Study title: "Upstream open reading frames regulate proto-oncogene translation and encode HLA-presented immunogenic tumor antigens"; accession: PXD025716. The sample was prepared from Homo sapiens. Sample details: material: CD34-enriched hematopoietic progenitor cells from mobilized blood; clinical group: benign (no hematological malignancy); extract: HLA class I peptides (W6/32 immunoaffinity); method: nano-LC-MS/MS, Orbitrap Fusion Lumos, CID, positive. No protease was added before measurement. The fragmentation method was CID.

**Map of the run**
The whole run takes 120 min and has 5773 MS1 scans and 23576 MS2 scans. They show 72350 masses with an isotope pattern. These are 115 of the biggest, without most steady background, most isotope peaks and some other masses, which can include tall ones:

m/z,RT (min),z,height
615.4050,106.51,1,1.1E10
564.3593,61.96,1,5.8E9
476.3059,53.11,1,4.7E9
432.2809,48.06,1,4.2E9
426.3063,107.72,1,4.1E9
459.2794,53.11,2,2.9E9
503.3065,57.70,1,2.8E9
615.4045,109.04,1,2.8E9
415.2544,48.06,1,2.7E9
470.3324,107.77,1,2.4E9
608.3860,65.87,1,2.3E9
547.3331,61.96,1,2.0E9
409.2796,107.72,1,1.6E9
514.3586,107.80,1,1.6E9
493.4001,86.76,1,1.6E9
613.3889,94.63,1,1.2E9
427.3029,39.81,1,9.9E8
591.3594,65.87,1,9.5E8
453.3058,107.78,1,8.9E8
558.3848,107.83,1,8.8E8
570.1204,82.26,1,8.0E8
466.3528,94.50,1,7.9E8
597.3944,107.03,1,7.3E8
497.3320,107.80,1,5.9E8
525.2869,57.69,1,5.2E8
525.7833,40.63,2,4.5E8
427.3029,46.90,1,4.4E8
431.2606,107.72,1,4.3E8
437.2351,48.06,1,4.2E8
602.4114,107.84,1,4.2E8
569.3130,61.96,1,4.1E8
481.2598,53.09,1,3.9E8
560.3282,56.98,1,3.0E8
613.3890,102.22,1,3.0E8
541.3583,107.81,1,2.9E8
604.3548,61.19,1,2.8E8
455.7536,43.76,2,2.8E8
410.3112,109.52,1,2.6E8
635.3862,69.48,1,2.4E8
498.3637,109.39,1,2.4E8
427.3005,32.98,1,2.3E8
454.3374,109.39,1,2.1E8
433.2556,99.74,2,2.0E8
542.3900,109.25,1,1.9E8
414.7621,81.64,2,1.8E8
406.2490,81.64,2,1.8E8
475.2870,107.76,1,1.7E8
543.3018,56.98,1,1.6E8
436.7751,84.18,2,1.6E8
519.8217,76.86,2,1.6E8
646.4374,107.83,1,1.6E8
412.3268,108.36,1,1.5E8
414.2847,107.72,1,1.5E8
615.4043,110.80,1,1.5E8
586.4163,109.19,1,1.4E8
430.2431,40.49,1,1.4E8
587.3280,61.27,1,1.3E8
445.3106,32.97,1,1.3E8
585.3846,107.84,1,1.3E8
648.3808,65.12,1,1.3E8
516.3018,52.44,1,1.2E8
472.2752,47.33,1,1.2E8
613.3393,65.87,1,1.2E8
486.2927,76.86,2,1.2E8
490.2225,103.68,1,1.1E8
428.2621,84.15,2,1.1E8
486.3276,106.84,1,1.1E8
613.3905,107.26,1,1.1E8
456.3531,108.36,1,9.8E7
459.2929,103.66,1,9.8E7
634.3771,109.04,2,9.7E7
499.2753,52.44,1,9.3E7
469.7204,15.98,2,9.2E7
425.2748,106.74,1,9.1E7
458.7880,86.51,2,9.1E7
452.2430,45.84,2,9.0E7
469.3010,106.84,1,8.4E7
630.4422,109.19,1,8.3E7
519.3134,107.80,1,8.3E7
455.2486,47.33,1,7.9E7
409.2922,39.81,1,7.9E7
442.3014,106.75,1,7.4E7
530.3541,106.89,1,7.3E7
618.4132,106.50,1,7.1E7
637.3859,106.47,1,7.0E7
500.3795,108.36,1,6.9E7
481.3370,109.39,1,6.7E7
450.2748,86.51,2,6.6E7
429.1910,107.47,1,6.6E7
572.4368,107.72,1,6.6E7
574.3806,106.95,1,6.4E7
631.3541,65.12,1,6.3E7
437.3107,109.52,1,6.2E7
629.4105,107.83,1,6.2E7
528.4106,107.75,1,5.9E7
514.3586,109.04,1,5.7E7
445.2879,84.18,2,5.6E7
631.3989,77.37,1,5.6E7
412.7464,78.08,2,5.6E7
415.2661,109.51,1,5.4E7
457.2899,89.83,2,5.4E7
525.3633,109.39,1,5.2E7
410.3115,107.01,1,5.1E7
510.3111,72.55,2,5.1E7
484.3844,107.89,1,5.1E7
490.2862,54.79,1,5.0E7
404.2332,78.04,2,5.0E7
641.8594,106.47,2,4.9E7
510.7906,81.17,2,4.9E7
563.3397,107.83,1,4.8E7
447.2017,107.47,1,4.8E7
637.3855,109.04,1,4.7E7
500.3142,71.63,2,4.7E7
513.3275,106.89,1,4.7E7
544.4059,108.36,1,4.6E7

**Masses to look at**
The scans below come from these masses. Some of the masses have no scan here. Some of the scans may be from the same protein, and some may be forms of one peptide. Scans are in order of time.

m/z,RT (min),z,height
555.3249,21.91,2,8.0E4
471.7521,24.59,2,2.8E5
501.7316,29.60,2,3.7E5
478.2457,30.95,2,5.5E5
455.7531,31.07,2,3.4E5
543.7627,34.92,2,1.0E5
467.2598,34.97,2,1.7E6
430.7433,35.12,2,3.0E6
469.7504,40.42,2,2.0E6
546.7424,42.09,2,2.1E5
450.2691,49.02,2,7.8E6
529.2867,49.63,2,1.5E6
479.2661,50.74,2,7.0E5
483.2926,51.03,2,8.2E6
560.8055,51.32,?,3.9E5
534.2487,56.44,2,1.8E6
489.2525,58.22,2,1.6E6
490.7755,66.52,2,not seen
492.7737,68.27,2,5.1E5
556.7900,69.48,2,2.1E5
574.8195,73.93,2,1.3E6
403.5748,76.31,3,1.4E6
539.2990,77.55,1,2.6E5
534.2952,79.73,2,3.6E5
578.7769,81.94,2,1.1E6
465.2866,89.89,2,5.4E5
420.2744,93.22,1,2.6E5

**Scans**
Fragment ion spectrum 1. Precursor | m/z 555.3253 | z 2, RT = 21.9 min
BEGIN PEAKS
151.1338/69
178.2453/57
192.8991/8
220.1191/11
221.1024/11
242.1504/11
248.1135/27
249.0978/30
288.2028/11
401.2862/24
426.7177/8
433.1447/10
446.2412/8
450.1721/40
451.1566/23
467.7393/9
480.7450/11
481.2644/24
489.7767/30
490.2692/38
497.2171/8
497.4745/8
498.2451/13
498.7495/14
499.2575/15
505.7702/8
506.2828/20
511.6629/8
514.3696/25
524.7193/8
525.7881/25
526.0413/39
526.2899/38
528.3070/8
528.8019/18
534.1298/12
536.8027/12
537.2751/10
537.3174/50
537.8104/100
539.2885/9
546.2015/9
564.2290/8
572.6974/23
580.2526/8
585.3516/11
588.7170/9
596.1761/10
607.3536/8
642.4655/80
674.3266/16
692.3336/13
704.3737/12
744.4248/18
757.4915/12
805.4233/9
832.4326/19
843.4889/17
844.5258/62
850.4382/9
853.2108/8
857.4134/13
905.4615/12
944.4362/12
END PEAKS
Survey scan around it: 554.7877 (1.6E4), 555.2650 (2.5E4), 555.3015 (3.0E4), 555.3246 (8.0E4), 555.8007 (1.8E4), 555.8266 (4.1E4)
Top candidate: QHSDKIIRL (confident)
Peak labels:
642.4655	y(5)
844.5258	y(7)
450.1721	b(4)-18
489.7767	b(8)^2
249.0978	b(2)-17
248.1135	b(2)-18
514.3696	y(4)
481.2644	b(8)-17^2
401.2862	y(3)
451.1566	b(4)-17
692.3336	b(6)-17
757.4915	y(6)
288.2028	y(2)
805.4233	b(7)-17

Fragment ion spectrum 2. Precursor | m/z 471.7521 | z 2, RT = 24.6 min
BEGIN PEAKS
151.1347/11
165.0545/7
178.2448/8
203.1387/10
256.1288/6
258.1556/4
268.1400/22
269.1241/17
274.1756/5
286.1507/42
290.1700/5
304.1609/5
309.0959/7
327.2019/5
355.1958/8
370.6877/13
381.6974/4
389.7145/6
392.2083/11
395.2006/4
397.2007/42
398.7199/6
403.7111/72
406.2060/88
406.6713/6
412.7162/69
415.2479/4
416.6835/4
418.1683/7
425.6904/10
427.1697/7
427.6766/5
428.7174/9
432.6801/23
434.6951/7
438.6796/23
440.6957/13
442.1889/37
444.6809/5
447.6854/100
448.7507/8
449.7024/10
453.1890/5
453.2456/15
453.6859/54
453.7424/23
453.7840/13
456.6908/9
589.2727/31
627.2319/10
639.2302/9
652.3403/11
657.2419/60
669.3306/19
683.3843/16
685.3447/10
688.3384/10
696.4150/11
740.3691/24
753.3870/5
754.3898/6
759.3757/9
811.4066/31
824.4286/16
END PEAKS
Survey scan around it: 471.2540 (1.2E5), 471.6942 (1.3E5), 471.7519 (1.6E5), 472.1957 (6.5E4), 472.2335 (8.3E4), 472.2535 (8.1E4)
Top candidate: TRAGPGEAAL (likely)
Peak labels:
406.2060	b(9)^2
412.7162	y(9)-17^2
397.2007	b(9)-18^2
811.4066	b(9)
740.3691	b(8)
669.3306	b(7)
824.4286	y(9)-17
370.6877	b(8)^2
685.3447	y(8)
203.1387	y(2)
274.1756	y(3)
258.1556	b(2)
Probably co-isolated: THITAQTAV (2+), giving y(3) 290.1700, b(4) 453.2456, b(6) 652.3403, b(7) 753.3870

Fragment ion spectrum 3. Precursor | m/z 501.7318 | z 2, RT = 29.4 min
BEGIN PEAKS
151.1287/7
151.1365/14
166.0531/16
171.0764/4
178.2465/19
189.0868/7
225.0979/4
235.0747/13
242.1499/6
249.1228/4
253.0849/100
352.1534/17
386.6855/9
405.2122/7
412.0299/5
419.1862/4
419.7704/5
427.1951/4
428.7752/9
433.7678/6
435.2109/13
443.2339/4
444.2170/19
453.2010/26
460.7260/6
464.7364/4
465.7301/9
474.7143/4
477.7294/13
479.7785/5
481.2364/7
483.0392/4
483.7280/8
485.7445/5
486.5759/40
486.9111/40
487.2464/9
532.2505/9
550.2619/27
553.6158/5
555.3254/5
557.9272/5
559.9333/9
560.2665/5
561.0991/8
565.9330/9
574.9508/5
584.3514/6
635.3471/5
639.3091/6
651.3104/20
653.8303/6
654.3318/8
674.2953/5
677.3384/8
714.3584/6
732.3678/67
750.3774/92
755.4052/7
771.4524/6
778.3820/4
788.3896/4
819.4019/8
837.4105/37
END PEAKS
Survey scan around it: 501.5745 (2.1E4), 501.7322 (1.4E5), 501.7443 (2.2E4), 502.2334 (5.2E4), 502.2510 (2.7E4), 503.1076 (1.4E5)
Top candidate: DPHTVTVSM[+15.9949] (confident)
Peak labels:
253.0849	y(2)
750.3774	b(7)
732.3678	b(7)-18
837.4105	b(8)
550.2619	b(5)
453.2010	y(4)
651.3104	b(6)
444.2170	y(8)^2
352.1534	y(3)
166.0531	y(1)
435.2109	y(8)-18^2
235.0747	y(2)-18
386.6855	y(7)-18^2
532.2505	b(5)-18
819.4019	b(8)-18
189.0868	y(2)-64
635.3471	internal PHTVTV

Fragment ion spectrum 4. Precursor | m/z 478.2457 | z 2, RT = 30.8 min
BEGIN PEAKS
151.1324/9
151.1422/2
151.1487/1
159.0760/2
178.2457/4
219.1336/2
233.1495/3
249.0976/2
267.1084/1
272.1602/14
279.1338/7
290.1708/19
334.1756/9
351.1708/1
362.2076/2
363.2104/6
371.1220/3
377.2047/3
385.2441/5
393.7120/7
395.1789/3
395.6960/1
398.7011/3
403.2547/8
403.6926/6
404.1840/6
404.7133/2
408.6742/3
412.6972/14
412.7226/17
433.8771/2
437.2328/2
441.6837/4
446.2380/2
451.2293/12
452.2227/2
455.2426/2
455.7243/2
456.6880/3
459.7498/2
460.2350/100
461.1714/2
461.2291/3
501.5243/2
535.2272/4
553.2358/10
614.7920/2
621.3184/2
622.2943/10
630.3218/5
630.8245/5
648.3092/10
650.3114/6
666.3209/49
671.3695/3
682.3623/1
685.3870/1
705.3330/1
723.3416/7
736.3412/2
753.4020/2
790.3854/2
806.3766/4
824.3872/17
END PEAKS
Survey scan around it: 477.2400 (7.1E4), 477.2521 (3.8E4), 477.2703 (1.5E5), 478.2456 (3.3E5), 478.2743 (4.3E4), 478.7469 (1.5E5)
Top candidate: EHTNAIGTL (confident)
Peak labels:
666.3209	b(6)
290.1708	y(3)
824.3872	b(8)
272.1602	y(3)-18
412.6972	b(8)^2
553.2358	b(5)
648.3092	b(6)-18
403.2547	y(4)
723.3416	b(7)
403.6926	b(8)-18^2
404.1840	b(8)-17^2
385.2441	y(4)-18
535.2272	b(5)-18
806.3766	b(8)-18
233.1495	y(2)
671.3695	y(7)-18
159.0760	internal GT
249.0976	b(2)-18
267.1084	b(2)
705.3330	b(7)-18

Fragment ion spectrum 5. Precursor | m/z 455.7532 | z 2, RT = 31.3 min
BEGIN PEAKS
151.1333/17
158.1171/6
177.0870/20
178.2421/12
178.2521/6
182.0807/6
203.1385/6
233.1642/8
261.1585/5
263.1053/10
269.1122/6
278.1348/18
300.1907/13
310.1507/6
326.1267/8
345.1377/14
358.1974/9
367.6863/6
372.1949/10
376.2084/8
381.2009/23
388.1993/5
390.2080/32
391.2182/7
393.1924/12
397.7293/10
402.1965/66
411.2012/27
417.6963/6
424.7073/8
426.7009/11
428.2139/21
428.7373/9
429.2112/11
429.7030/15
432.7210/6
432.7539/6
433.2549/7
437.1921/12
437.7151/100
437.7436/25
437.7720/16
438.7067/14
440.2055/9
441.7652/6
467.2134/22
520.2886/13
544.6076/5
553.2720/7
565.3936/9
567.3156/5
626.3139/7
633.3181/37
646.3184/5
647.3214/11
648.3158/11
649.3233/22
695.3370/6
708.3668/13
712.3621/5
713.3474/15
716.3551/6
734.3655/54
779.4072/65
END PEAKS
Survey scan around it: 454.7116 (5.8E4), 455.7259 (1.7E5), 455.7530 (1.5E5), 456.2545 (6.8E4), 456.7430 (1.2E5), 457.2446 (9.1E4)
Top candidate: TRVYSTAL (probable)
Peak labels:
779.4072	b(7)
390.2080	b(7)^2
381.2009	b(7)-18^2
708.3668	b(6)
520.2886	b(4)
391.2182	y(4)
203.1385	y(2)
Probably co-isolated: GHMPPLTSA (2+), giving y(2) 177.0870, y(3) 278.1348, b(3) 326.1267, b(6) 633.3181, b(7) 734.3655

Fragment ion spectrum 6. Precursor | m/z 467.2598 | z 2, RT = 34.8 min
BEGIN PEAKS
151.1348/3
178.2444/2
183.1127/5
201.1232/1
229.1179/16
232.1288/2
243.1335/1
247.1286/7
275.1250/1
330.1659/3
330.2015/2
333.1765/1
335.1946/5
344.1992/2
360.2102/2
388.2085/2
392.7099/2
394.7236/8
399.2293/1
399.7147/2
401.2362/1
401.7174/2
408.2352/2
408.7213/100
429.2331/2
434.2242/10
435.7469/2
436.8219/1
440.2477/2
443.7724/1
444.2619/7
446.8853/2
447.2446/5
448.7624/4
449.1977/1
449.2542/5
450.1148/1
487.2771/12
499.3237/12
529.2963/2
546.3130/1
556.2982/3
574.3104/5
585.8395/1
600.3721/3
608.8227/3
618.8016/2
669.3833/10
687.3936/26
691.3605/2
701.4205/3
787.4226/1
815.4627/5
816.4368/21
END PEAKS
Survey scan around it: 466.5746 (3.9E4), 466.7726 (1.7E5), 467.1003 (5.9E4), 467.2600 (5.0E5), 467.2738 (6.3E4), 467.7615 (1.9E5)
Top candidate: HHIVSIEV (confident)
Peak labels:
408.7213	b(7)^2
687.3936	b(6)
816.4368	b(7)
229.1179	y(2)-18
487.2771	b(4)
669.3833	b(6)-18
247.1286	y(2)
335.1946	b(6)-18^2
447.2446	y(4)
574.3104	b(5)
183.1127	internal SI-18
330.1659	internal SIE
556.2982	b(5)-18
344.1992	b(6)^2
388.2085	b(3)
399.7147	b(7)-18^2
429.2331	y(4)-18
360.2102	y(3)
201.1232	internal SI
243.1335	internal IE
275.1250	b(2)
546.3130	y(5)
Probably co-isolated: KLSGLTTNV (2+), giving y(2) 232.1288, y(3) 333.1765, y(4) 434.2242, b(5) 499.3237, b(6) 600.3721, y(7) 691.3605, b(7) 701.4205, b(8) 815.4627

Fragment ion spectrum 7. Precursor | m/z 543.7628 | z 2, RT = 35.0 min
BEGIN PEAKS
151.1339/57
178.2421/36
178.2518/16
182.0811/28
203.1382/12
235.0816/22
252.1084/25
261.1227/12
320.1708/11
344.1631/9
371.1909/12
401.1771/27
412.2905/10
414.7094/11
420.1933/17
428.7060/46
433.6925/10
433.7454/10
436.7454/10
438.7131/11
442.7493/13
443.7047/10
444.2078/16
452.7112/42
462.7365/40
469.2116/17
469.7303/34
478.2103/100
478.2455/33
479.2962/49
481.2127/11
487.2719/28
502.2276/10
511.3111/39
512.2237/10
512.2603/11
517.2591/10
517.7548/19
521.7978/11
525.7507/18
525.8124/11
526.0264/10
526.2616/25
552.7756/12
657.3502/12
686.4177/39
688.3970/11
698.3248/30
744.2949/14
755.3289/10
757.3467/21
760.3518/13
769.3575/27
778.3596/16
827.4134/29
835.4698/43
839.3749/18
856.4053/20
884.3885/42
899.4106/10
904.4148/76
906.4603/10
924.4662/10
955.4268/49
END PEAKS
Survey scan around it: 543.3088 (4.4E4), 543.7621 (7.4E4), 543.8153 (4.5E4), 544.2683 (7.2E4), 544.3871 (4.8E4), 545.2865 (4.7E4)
Top candidate: YRYSQADAL (confident)
Peak labels:
478.2103	b(8)^2
955.4268	b(8)
884.3885	b(7)
698.3248	b(5)
769.3575	b(6)
469.2116	b(8)-18^2
203.1382	y(2)
371.1909	y(4)-18
320.1708	b(2)
517.2591	y(5)
433.6925	b(7)-18^2

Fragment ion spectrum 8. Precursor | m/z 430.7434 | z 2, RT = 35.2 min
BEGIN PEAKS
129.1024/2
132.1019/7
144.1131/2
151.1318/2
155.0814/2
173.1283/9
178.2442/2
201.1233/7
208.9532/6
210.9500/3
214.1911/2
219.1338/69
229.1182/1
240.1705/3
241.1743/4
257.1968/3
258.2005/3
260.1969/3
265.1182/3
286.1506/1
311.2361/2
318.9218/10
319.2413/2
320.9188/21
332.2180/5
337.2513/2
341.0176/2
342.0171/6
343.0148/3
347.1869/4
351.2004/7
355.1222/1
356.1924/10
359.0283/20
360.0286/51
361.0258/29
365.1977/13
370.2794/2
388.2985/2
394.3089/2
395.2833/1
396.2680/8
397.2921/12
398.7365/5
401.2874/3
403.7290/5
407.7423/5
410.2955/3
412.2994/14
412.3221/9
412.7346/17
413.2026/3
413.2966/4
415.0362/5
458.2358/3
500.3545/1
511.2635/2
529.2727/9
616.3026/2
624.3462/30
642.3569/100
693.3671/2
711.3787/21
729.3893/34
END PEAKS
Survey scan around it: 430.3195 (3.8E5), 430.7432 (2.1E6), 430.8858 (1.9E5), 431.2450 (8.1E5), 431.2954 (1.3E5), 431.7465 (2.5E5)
Top candidate: ERATAISL (confident)
Peak labels:
642.3569	b(6)
219.1338	y(2)
729.3893	b(7)
624.3462	b(6)-18
711.3787	b(7)-18
365.1977	b(7)^2
356.1924	b(7)-18^2
529.2727	b(5)
201.1233	y(2)-18
132.1019	y(1)
332.2180	y(3)
458.2358	b(4)
511.2635	b(5)-18
286.1506	b(2)

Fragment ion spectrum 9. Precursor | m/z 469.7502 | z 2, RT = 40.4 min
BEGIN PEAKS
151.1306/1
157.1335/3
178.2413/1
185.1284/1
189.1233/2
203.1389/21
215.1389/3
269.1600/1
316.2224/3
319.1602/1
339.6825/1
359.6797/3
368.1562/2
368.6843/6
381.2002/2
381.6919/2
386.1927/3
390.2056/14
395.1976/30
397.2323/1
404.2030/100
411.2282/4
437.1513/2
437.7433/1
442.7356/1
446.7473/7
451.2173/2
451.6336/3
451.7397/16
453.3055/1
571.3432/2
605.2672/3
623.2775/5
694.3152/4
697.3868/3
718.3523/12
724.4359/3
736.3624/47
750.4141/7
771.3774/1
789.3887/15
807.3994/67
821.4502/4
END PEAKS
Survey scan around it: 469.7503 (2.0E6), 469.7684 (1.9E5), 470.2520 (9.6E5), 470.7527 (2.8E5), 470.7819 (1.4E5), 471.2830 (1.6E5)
Top candidate: EHTPSALAI (confident)
Peak labels:
404.2030	b(8)^2
807.3994	b(8)
736.3624	b(7)
395.1976	b(8)-18^2
203.1389	y(2)
789.3887	b(8)-18
718.3523	b(7)-18
368.6843	b(7)^2
623.2775	b(6)
316.2224	y(3)
359.6797	b(7)-18^2
605.2672	b(6)-18
368.1562	b(3)
571.3432	y(6)
185.1284	y(2)-18

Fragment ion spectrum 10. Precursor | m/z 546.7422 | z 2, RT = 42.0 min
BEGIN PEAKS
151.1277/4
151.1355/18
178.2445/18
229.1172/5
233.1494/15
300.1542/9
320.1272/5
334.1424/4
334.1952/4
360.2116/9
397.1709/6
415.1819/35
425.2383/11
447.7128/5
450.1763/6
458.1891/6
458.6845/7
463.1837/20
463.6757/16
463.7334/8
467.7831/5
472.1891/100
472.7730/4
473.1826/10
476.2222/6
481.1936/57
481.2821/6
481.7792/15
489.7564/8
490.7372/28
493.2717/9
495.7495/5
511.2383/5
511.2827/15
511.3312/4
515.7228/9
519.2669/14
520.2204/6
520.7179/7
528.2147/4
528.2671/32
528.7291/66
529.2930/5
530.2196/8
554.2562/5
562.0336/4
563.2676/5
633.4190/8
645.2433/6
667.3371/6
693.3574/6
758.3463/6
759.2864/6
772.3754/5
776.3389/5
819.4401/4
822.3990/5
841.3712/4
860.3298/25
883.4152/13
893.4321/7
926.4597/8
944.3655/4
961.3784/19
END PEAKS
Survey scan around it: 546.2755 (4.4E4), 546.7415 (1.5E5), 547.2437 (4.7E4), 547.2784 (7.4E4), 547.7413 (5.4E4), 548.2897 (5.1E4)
Top candidate: NHFMDNTTL (confident)
Peak labels:
472.1891	b(8)-18^2
481.1936	b(8)^2
860.3298	b(7)
961.3784	b(8)
233.1494	y(2)
530.2196	b(4)
759.2864	b(6)
645.2433	b(5)
563.2676	y(5)
334.1952	y(3)
944.3655	b(8)-17
841.3712	y(7)

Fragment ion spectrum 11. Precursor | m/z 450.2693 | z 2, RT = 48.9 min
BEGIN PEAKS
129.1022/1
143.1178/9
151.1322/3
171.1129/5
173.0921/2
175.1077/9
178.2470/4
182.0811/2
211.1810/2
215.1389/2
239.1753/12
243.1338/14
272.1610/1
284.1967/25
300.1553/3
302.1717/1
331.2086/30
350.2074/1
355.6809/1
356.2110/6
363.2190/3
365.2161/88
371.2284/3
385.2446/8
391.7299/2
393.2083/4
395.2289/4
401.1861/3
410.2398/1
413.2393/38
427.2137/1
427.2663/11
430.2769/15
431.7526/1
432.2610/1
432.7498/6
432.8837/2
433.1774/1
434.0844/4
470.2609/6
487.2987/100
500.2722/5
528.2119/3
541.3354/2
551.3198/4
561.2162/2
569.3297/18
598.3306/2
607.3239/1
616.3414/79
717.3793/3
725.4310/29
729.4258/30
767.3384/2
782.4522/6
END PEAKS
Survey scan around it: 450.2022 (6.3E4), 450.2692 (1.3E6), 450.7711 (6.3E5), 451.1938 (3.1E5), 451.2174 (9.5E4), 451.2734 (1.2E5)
Top candidate: GLLEGVRGV (confident)
Peak labels:
487.2987	y(5)
365.2161	y(7)^2
616.3414	y(6)
413.2393	b(4)
331.2086	y(3)
729.4258	y(7)
725.4310	b(7)
284.1967	b(3)
569.3297	b(6)
430.2769	y(4)
243.1338	internal LE
143.1178	a(2)
175.1077	y(2)
385.2446	a(4)
470.2609	b(5)
782.4522	b(8)
356.2110	y(7)-18^2
171.1129	b(2)
395.2289	b(4)-18
551.3198	b(6)-18
300.1553	internal LEG
363.2190	b(7)^2
598.3306	y(6)-18
215.1389	internal LE-28
391.7299	b(8)^2
541.3354	a(6)

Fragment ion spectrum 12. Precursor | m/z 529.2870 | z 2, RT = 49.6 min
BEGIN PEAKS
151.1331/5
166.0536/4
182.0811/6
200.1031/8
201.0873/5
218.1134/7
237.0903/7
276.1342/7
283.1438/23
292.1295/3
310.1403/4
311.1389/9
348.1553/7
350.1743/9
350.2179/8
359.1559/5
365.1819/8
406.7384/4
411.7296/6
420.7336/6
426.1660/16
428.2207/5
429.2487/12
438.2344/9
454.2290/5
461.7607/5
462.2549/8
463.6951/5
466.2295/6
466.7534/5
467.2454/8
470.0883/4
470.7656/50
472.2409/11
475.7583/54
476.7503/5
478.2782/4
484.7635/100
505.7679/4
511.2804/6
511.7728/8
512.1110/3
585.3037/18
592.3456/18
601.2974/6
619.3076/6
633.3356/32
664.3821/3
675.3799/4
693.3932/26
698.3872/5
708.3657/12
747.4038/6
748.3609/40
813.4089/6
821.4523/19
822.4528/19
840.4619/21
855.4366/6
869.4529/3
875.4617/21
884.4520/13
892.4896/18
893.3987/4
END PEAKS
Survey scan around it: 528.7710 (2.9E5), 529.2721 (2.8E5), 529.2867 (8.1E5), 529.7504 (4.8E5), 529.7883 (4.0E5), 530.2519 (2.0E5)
Top candidate: VLHELTFQA (confident)
Peak labels:
484.7635	b(8)^2
475.7583	b(8)-18^2
693.3932	b(6)
840.4619	b(7)
822.4528	b(7)-18
592.3456	b(5)
200.1031	y(2)-18
365.1819	y(3)
350.2179	b(3)
348.1553	y(3)-17
218.1134	y(2)
466.2295	y(4)
420.7336	b(7)^2
411.7296	b(7)-18^2
201.0873	y(2)-17
675.3799	b(6)-18
Probably co-isolated: TAADIFKQY (2+), giving y(1) 182.0811, y(2) 310.1403, b(4) 359.1559, y(3) 438.2344, b(5) 472.2409, y(4) 585.3037, b(6) 619.3076, y(5) 698.3872, b(7) 747.4038, y(6) 813.4089, b(8) 875.4617, y(7) 884.4520

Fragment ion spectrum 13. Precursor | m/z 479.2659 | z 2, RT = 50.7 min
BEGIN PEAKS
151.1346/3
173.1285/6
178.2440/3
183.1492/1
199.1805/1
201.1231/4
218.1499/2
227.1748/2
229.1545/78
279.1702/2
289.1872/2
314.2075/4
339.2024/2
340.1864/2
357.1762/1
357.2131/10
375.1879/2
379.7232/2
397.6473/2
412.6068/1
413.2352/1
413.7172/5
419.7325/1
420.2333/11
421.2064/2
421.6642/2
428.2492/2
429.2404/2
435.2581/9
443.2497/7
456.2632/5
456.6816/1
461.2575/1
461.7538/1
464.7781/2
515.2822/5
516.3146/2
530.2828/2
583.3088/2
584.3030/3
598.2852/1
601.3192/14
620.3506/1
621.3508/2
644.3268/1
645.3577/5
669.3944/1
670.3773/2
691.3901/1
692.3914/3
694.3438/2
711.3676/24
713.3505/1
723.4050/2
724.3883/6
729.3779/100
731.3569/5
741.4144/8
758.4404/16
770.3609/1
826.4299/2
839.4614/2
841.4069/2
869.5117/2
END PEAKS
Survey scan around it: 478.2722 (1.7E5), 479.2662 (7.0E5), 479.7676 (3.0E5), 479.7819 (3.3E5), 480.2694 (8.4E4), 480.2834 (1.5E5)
Top candidate: LLSESAQPL (confident)
Peak labels:
729.3779	b(7)
229.1545	y(2)
711.3676	b(7)-18
601.3192	b(6)
357.2131	y(3)
443.2497	b(4)
515.2822	y(5)
731.3569	y(7)
314.2075	b(3)
583.3088	b(6)-18
428.2492	y(4)
227.1748	b(2)
340.1864	y(3)-17
339.2024	y(3)-18
530.2828	b(5)
826.4299	b(8)
713.3505	y(7)-18
644.3268	y(6)
199.1805	a(2)
Probably co-isolated: SLLENIAKA (2+), giving b(2) 201.1231, y(2) 218.1499, y(3) 289.1872, y(5) 516.3146, y(6) 645.3577, b(6) 670.3773, b(7) 741.4144, y(7) 758.4404, b(8) 869.5117

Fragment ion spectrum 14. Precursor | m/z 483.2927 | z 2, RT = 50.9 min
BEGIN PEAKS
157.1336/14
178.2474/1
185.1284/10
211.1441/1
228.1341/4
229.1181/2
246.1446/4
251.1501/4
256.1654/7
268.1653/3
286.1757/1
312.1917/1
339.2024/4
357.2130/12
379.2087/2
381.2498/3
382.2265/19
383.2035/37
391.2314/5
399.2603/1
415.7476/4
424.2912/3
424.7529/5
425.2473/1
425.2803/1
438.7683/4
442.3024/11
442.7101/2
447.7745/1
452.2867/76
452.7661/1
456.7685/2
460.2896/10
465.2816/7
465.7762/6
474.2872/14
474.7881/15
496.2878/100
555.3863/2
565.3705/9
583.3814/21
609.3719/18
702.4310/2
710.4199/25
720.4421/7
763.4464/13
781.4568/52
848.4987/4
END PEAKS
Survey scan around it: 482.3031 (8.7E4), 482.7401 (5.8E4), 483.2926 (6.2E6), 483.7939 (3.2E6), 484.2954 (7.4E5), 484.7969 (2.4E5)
Top candidate: ALATLIHQV (confident)
Peak labels:
496.2878	y(4)
452.2867	b(5)-18
781.4568	y(7)
383.2035	y(3)
710.4199	y(6)
583.3814	b(6)
382.2265	y(7)-18^2
609.3719	y(5)
474.7881	p-18^2 isotope
157.1336	a(2)
474.2872	p-18^2
763.4464	y(7)-18
357.2130	b(4)
185.1284	b(2)
565.3705	b(6)-18
256.1654	b(3)
720.4421	b(7)
465.2816	internal TLIH
391.2314	y(7)^2
424.7529	b(8)^2
438.7683	y(8)-18^2
246.1446	y(2)
848.4987	b(8)
415.7476	b(8)-18^2
339.2024	b(4)-18
228.1341	y(2)-18
251.1501	internal IH
268.1653	internal LAT-18
702.4310	b(7)-18
379.2087	internal IHQ
229.1181	y(2)-17
555.3863	a(6)
286.1757	internal LAT
399.2603	internal LATL
447.7745	y(8)^2

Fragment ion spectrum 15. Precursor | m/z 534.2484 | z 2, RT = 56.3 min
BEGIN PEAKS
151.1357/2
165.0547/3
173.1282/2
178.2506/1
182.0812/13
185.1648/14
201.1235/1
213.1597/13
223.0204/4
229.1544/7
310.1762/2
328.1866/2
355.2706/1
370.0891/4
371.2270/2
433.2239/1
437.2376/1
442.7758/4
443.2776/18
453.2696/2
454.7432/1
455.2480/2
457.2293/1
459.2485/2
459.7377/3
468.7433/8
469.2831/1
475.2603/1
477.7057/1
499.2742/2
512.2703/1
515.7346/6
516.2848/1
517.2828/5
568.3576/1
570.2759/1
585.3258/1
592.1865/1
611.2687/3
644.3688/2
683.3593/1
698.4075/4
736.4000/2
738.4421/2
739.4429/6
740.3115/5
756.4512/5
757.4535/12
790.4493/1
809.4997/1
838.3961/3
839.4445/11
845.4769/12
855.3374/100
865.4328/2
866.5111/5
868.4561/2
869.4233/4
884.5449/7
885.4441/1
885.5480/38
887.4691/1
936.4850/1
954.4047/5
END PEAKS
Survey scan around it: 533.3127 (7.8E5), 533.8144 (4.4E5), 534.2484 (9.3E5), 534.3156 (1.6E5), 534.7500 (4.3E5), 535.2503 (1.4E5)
Top candidate: LVDESDLYN (likely)
Peak labels:
855.3374	y(7)
185.1648	a(2)
213.1597	b(2)
740.3115	y(6)
954.4047	y(8)
611.2687	y(5)
328.1866	b(3)
310.1762	b(3)-18
457.2293	b(4)

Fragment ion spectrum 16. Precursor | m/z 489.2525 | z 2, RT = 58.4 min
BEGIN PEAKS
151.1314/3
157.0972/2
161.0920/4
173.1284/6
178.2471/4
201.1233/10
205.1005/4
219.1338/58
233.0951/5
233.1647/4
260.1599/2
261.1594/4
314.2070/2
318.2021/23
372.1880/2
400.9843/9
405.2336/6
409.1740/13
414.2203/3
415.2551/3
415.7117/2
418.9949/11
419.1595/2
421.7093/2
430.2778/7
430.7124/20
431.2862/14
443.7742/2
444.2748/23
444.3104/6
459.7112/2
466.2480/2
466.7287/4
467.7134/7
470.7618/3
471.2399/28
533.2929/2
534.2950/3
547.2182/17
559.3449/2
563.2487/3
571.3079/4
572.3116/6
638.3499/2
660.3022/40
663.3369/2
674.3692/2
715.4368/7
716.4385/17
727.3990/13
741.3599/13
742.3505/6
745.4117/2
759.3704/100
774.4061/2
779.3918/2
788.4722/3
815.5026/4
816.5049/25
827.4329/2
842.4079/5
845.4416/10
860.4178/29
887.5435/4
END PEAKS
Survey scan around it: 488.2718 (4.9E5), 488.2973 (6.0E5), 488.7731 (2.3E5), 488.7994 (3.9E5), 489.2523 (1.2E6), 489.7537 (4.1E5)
Top candidate: TMADQIVTV (confident)
Peak labels:
759.3704	b(7)
219.1338	y(2)
660.3022	b(6)
860.4178	b(8)
318.2021	y(3)
547.2182	b(5)
431.2862	y(4)
741.3599	b(7)-18
727.3990	y(7)-18
201.1233	y(2)-18
742.3505	b(7)-17
842.4079	b(8)-18
233.0951	b(2)
205.1005	a(2)
745.4117	y(7)
674.3692	y(6)
559.3449	y(5)
419.1595	b(4)
Probably co-isolated: SLIEQTTAL (2+), giving b(3) 314.2070, y(4) 405.2336, y(5) 533.2929, b(5) 571.3079

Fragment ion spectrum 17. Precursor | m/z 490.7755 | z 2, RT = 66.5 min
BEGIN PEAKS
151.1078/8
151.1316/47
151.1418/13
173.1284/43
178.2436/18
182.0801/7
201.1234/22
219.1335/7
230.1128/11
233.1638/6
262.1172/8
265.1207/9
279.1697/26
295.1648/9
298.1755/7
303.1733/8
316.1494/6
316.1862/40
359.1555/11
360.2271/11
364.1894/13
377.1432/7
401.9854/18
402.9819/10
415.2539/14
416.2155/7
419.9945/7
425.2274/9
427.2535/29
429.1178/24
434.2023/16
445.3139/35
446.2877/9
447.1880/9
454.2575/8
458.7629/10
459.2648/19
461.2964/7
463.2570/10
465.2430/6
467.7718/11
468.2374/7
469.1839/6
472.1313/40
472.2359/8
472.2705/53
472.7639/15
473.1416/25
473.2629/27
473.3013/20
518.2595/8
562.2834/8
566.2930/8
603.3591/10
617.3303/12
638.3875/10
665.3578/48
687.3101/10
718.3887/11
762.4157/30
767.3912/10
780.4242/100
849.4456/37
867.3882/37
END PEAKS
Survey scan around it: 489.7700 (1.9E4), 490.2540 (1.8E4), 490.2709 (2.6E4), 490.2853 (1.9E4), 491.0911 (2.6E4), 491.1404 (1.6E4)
Top candidate: SLDLHVPSL (confident)
Peak labels:
780.4242	y(7)
665.3578	b(6)
173.1284	a(2)
316.1862	y(3)
849.4456	b(8)
762.4157	b(7)
201.1234	b(2)
415.2539	y(4)
425.2274	b(8)^2
566.2930	b(5)
219.1335	y(2)
298.1755	y(3)-18
316.1494	b(3)
465.2430	internal DLHV

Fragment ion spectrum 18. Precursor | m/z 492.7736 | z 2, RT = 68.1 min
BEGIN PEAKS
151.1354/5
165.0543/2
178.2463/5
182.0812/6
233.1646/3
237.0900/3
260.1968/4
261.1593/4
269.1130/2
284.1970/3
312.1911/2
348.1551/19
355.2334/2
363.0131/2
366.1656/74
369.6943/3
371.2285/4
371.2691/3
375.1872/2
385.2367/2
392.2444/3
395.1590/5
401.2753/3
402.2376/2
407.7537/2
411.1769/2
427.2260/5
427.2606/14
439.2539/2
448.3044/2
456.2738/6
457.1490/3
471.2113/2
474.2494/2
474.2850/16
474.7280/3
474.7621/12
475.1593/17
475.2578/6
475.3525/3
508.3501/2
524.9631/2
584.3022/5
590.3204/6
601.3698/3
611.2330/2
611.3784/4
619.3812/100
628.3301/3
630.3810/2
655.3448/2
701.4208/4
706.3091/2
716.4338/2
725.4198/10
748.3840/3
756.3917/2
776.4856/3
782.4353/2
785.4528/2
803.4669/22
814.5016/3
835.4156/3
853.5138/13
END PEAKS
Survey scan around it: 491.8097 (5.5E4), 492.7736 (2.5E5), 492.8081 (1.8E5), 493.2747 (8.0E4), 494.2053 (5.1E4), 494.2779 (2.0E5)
Top candidate: IPTPPLPSY (confident)
Peak labels:
619.3812	b(6)
366.1656	y(3)
803.4669	b(8)
348.1551	y(3)-18
182.0812	y(1)
601.3698	b(6)-18
284.1970	a(3)
269.1130	y(2)
785.4528	b(8)-18
312.1911	b(3)
756.3917	y(7)-18
716.4338	b(7)
655.3448	y(6)-18

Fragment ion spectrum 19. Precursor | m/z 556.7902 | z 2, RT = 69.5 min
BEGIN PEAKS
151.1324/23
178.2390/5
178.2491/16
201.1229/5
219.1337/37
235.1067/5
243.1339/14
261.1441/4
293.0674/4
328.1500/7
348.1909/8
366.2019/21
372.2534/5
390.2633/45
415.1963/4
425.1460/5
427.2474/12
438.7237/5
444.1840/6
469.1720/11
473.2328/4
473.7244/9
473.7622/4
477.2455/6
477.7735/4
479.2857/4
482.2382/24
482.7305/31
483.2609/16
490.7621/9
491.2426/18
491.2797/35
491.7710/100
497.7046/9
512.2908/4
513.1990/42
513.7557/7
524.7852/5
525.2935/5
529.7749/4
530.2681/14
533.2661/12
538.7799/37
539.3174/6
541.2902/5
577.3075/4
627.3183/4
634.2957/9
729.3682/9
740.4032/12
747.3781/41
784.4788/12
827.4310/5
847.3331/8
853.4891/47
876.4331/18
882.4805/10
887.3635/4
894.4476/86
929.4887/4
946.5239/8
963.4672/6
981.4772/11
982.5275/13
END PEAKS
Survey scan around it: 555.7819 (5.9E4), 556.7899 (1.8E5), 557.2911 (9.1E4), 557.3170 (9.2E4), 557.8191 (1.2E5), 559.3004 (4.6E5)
Top candidate: ERFNSLFSL (confident)
Peak labels:
894.4476	b(7)
747.3781	b(6)
219.1337	y(2)
482.7305	b(8)-17^2
482.2382	b(8)-18^2
366.2019	y(3)
491.2426	b(8)^2
876.4331	b(7)-18
483.2609	y(8)-18^2
981.4772	b(8)
729.3682	b(6)-18
634.2957	b(5)
348.1909	y(3)-18
963.4672	b(8)-18
438.7237	b(7)-18^2
827.4310	y(7)
201.1229	y(2)-18
479.2857	y(4)

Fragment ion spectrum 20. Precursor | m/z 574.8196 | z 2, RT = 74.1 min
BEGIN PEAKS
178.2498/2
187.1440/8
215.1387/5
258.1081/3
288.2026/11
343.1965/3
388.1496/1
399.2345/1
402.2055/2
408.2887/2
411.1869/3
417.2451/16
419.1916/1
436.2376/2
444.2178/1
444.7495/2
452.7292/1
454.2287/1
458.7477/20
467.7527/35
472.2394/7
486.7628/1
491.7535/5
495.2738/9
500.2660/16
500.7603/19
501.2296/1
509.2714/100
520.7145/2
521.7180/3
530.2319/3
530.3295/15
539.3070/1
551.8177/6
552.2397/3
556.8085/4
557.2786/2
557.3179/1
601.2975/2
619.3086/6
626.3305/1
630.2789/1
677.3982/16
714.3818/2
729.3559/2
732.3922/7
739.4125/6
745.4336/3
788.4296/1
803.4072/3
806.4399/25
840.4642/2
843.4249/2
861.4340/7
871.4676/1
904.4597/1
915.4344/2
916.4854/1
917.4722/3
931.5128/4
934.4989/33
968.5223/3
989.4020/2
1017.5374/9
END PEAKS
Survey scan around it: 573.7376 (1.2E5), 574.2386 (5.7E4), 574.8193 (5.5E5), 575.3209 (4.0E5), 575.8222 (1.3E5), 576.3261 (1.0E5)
Top candidate: TLQEFLERI (confident)
Peak labels:
509.2714	b(8)^2
467.7527	y(7)^2
934.4989	y(7)
806.4399	y(6)
458.7477	y(7)-18^2
500.7603	b(8)-17^2
417.2451	y(3)
500.2660	b(8)-18^2
677.3982	y(5)
530.3295	y(4)
288.2026	y(2)
1017.5374	b(8)
187.1440	a(2)
472.2394	b(4)
732.3922	b(6)
861.4340	b(7)
619.3086	b(5)
215.1387	b(2)
343.1965	b(3)
258.1081	internal QE
917.4722	y(7)-17
714.3818	b(6)-18
601.2975	b(5)-18
843.4249	b(7)-18
788.4296	y(6)-18
399.2345	y(3)-18
916.4854	y(7)-18
454.2287	b(4)-18

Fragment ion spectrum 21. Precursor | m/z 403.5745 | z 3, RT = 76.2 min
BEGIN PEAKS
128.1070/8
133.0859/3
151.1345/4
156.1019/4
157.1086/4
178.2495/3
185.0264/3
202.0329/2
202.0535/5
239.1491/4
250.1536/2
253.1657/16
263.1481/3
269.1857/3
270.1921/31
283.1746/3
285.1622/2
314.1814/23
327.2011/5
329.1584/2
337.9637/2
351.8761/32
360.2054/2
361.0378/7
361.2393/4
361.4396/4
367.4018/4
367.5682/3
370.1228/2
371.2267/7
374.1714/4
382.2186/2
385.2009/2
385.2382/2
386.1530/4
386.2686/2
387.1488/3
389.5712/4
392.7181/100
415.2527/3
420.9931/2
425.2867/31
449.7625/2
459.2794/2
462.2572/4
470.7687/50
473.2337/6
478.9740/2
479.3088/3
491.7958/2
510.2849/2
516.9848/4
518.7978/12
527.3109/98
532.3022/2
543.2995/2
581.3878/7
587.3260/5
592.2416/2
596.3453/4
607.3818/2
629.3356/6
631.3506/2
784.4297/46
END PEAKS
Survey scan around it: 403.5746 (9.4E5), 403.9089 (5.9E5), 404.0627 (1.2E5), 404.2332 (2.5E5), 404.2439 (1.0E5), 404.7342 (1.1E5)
Top candidate: no peptide assigned

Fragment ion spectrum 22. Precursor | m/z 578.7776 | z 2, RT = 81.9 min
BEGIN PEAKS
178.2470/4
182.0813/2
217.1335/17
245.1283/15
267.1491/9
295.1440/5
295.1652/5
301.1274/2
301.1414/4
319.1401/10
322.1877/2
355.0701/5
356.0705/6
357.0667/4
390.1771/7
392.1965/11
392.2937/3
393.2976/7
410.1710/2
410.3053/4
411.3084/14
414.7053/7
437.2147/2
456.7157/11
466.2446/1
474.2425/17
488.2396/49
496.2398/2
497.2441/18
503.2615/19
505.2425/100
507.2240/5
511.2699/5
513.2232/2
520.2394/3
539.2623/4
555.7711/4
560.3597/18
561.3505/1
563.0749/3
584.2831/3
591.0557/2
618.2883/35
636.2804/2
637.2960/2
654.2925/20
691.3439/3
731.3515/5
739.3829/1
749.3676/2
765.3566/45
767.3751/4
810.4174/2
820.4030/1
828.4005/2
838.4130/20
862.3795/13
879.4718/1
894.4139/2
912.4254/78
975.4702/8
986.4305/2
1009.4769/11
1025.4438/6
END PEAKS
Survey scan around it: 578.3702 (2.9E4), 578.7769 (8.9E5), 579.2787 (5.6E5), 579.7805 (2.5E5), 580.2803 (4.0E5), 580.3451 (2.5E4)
Top candidate: FPFFDIAHY (confident)
Peak labels:
505.2425	y(8)^2
912.4254	y(7)
488.2396	b(8)^2
765.3566	y(6)
618.2883	y(5)
838.4130	b(7)
654.2925	b(5)
503.2615	y(4)
217.1335	a(2)
245.1283	b(2)
456.7157	y(7)^2
1009.4769	y(8)
392.1965	b(3)
319.1401	y(2)
267.1491	internal FF-28
975.4702	b(8)
390.1771	y(3)
295.1440	internal FF
507.2240	internal PFFD
511.2699	a(4)
539.2623	b(4)
767.3751	b(6)
691.3439	internal PFFDIA
894.4139	y(7)-18
496.2398	y(8)-18^2
437.2147	internal DIAH
322.1877	internal IAH
301.1274	y(2)-18
410.1710	internal FFD
810.4174	a(7)
749.3676	b(6)-18
636.2804	b(5)-18
182.0813	y(1)
739.3829	a(6)
820.4030	b(7)-18

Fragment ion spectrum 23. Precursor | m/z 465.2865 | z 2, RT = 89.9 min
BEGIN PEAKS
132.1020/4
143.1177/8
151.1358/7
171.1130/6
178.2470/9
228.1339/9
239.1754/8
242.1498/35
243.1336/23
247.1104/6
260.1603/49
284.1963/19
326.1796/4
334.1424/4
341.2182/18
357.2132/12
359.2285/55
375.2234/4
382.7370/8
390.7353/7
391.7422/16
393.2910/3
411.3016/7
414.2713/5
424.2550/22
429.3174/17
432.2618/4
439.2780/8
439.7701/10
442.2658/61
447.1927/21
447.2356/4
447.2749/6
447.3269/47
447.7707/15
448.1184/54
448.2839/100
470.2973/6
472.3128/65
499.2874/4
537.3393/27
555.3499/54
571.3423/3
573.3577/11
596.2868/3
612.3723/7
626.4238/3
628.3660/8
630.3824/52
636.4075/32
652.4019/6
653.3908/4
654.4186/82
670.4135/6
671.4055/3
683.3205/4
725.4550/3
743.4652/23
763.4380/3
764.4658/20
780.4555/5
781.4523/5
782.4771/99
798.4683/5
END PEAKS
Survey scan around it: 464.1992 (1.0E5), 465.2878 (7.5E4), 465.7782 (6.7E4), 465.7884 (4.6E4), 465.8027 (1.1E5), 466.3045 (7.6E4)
Top candidate: GLLSSLVQL (confident)
Peak labels:
472.3128	y(4)
359.2285	y(3)
260.1603	y(2)
242.1498	y(2)-18
243.1336	y(2)-17
284.1963	b(3)
341.2182	y(3)-18
143.1177	a(2)
628.3660	y(6)-18
670.4135	b(7)
652.4019	b(7)-18
171.1130	b(2)
781.4523	b(8)-17
780.4555	b(8)-18
798.4683	b(8)
132.1020	y(1)
571.3423	b(6)

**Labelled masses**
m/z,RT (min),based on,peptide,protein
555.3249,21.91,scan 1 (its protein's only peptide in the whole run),QHSDKIIRL,TTK (rests on one peptide)
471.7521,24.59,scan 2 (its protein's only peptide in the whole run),TRAGPGEAAL (uncertain),"WHAMM, if the peptide is right (rests on one peptide)"
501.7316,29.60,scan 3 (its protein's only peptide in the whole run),DPHTVTVSM[+15.9949],BRD8 (rests on one peptide)
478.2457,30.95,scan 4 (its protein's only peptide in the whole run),EHTNAIGTL,ACOT13 (rests on one peptide)
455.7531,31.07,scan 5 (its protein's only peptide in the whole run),TRVYSTAL,MYBBP1A (rests on one peptide)
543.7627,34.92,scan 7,YRYSQADAL,EZH2 (or a close relative)
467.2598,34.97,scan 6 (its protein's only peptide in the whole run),HHIVSIEV,NAA38 (rests on one peptide)
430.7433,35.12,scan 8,ERATAISL,SUPT5H
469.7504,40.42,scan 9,EHTPSALAI,ALDOA
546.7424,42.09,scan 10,NHFMDNTTL,NEK9
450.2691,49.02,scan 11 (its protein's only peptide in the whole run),GLLEGVRGV,TRIM58 (rests on one peptide)
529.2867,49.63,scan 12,VLHELTFQA,STXBP3 (or a close relative)
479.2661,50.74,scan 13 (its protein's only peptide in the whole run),LLSESAQPL,TMX1 (rests on one peptide)
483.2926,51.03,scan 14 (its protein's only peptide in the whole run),ALATLIHQV,COPS7A (rests on one peptide)
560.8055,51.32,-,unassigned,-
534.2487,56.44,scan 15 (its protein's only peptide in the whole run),LVDESDLYN (uncertain),"UBE2R2, if the peptide is right (rests on one peptide)"
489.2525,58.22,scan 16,TMADQIVTV,STXBP3
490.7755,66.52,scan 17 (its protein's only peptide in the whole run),SLDLHVPSL,RTEL1 (rests on one peptide)
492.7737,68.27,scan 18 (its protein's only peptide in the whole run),IPTPPLPSY,STIL (rests on one peptide)
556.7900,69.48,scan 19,ERFNSLFSL,DSCC1
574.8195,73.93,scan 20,TLQEFLERI,SAMSN1
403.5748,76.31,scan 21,unassigned,-
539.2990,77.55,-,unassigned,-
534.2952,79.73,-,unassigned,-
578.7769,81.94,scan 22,FPFFDIAHY,TMEM38B
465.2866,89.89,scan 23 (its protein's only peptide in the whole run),GLLSSLVQL,MTMR11 (rests on one peptide)
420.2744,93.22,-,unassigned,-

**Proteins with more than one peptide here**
- Scans 12 and 16: 2 peptides of Syntaxin-binding protein 3 (STXBP3, O00186). These scans cover residues 176-184 and 248-256 of its 592 residues. 1 of the peptides could also come from a close relative.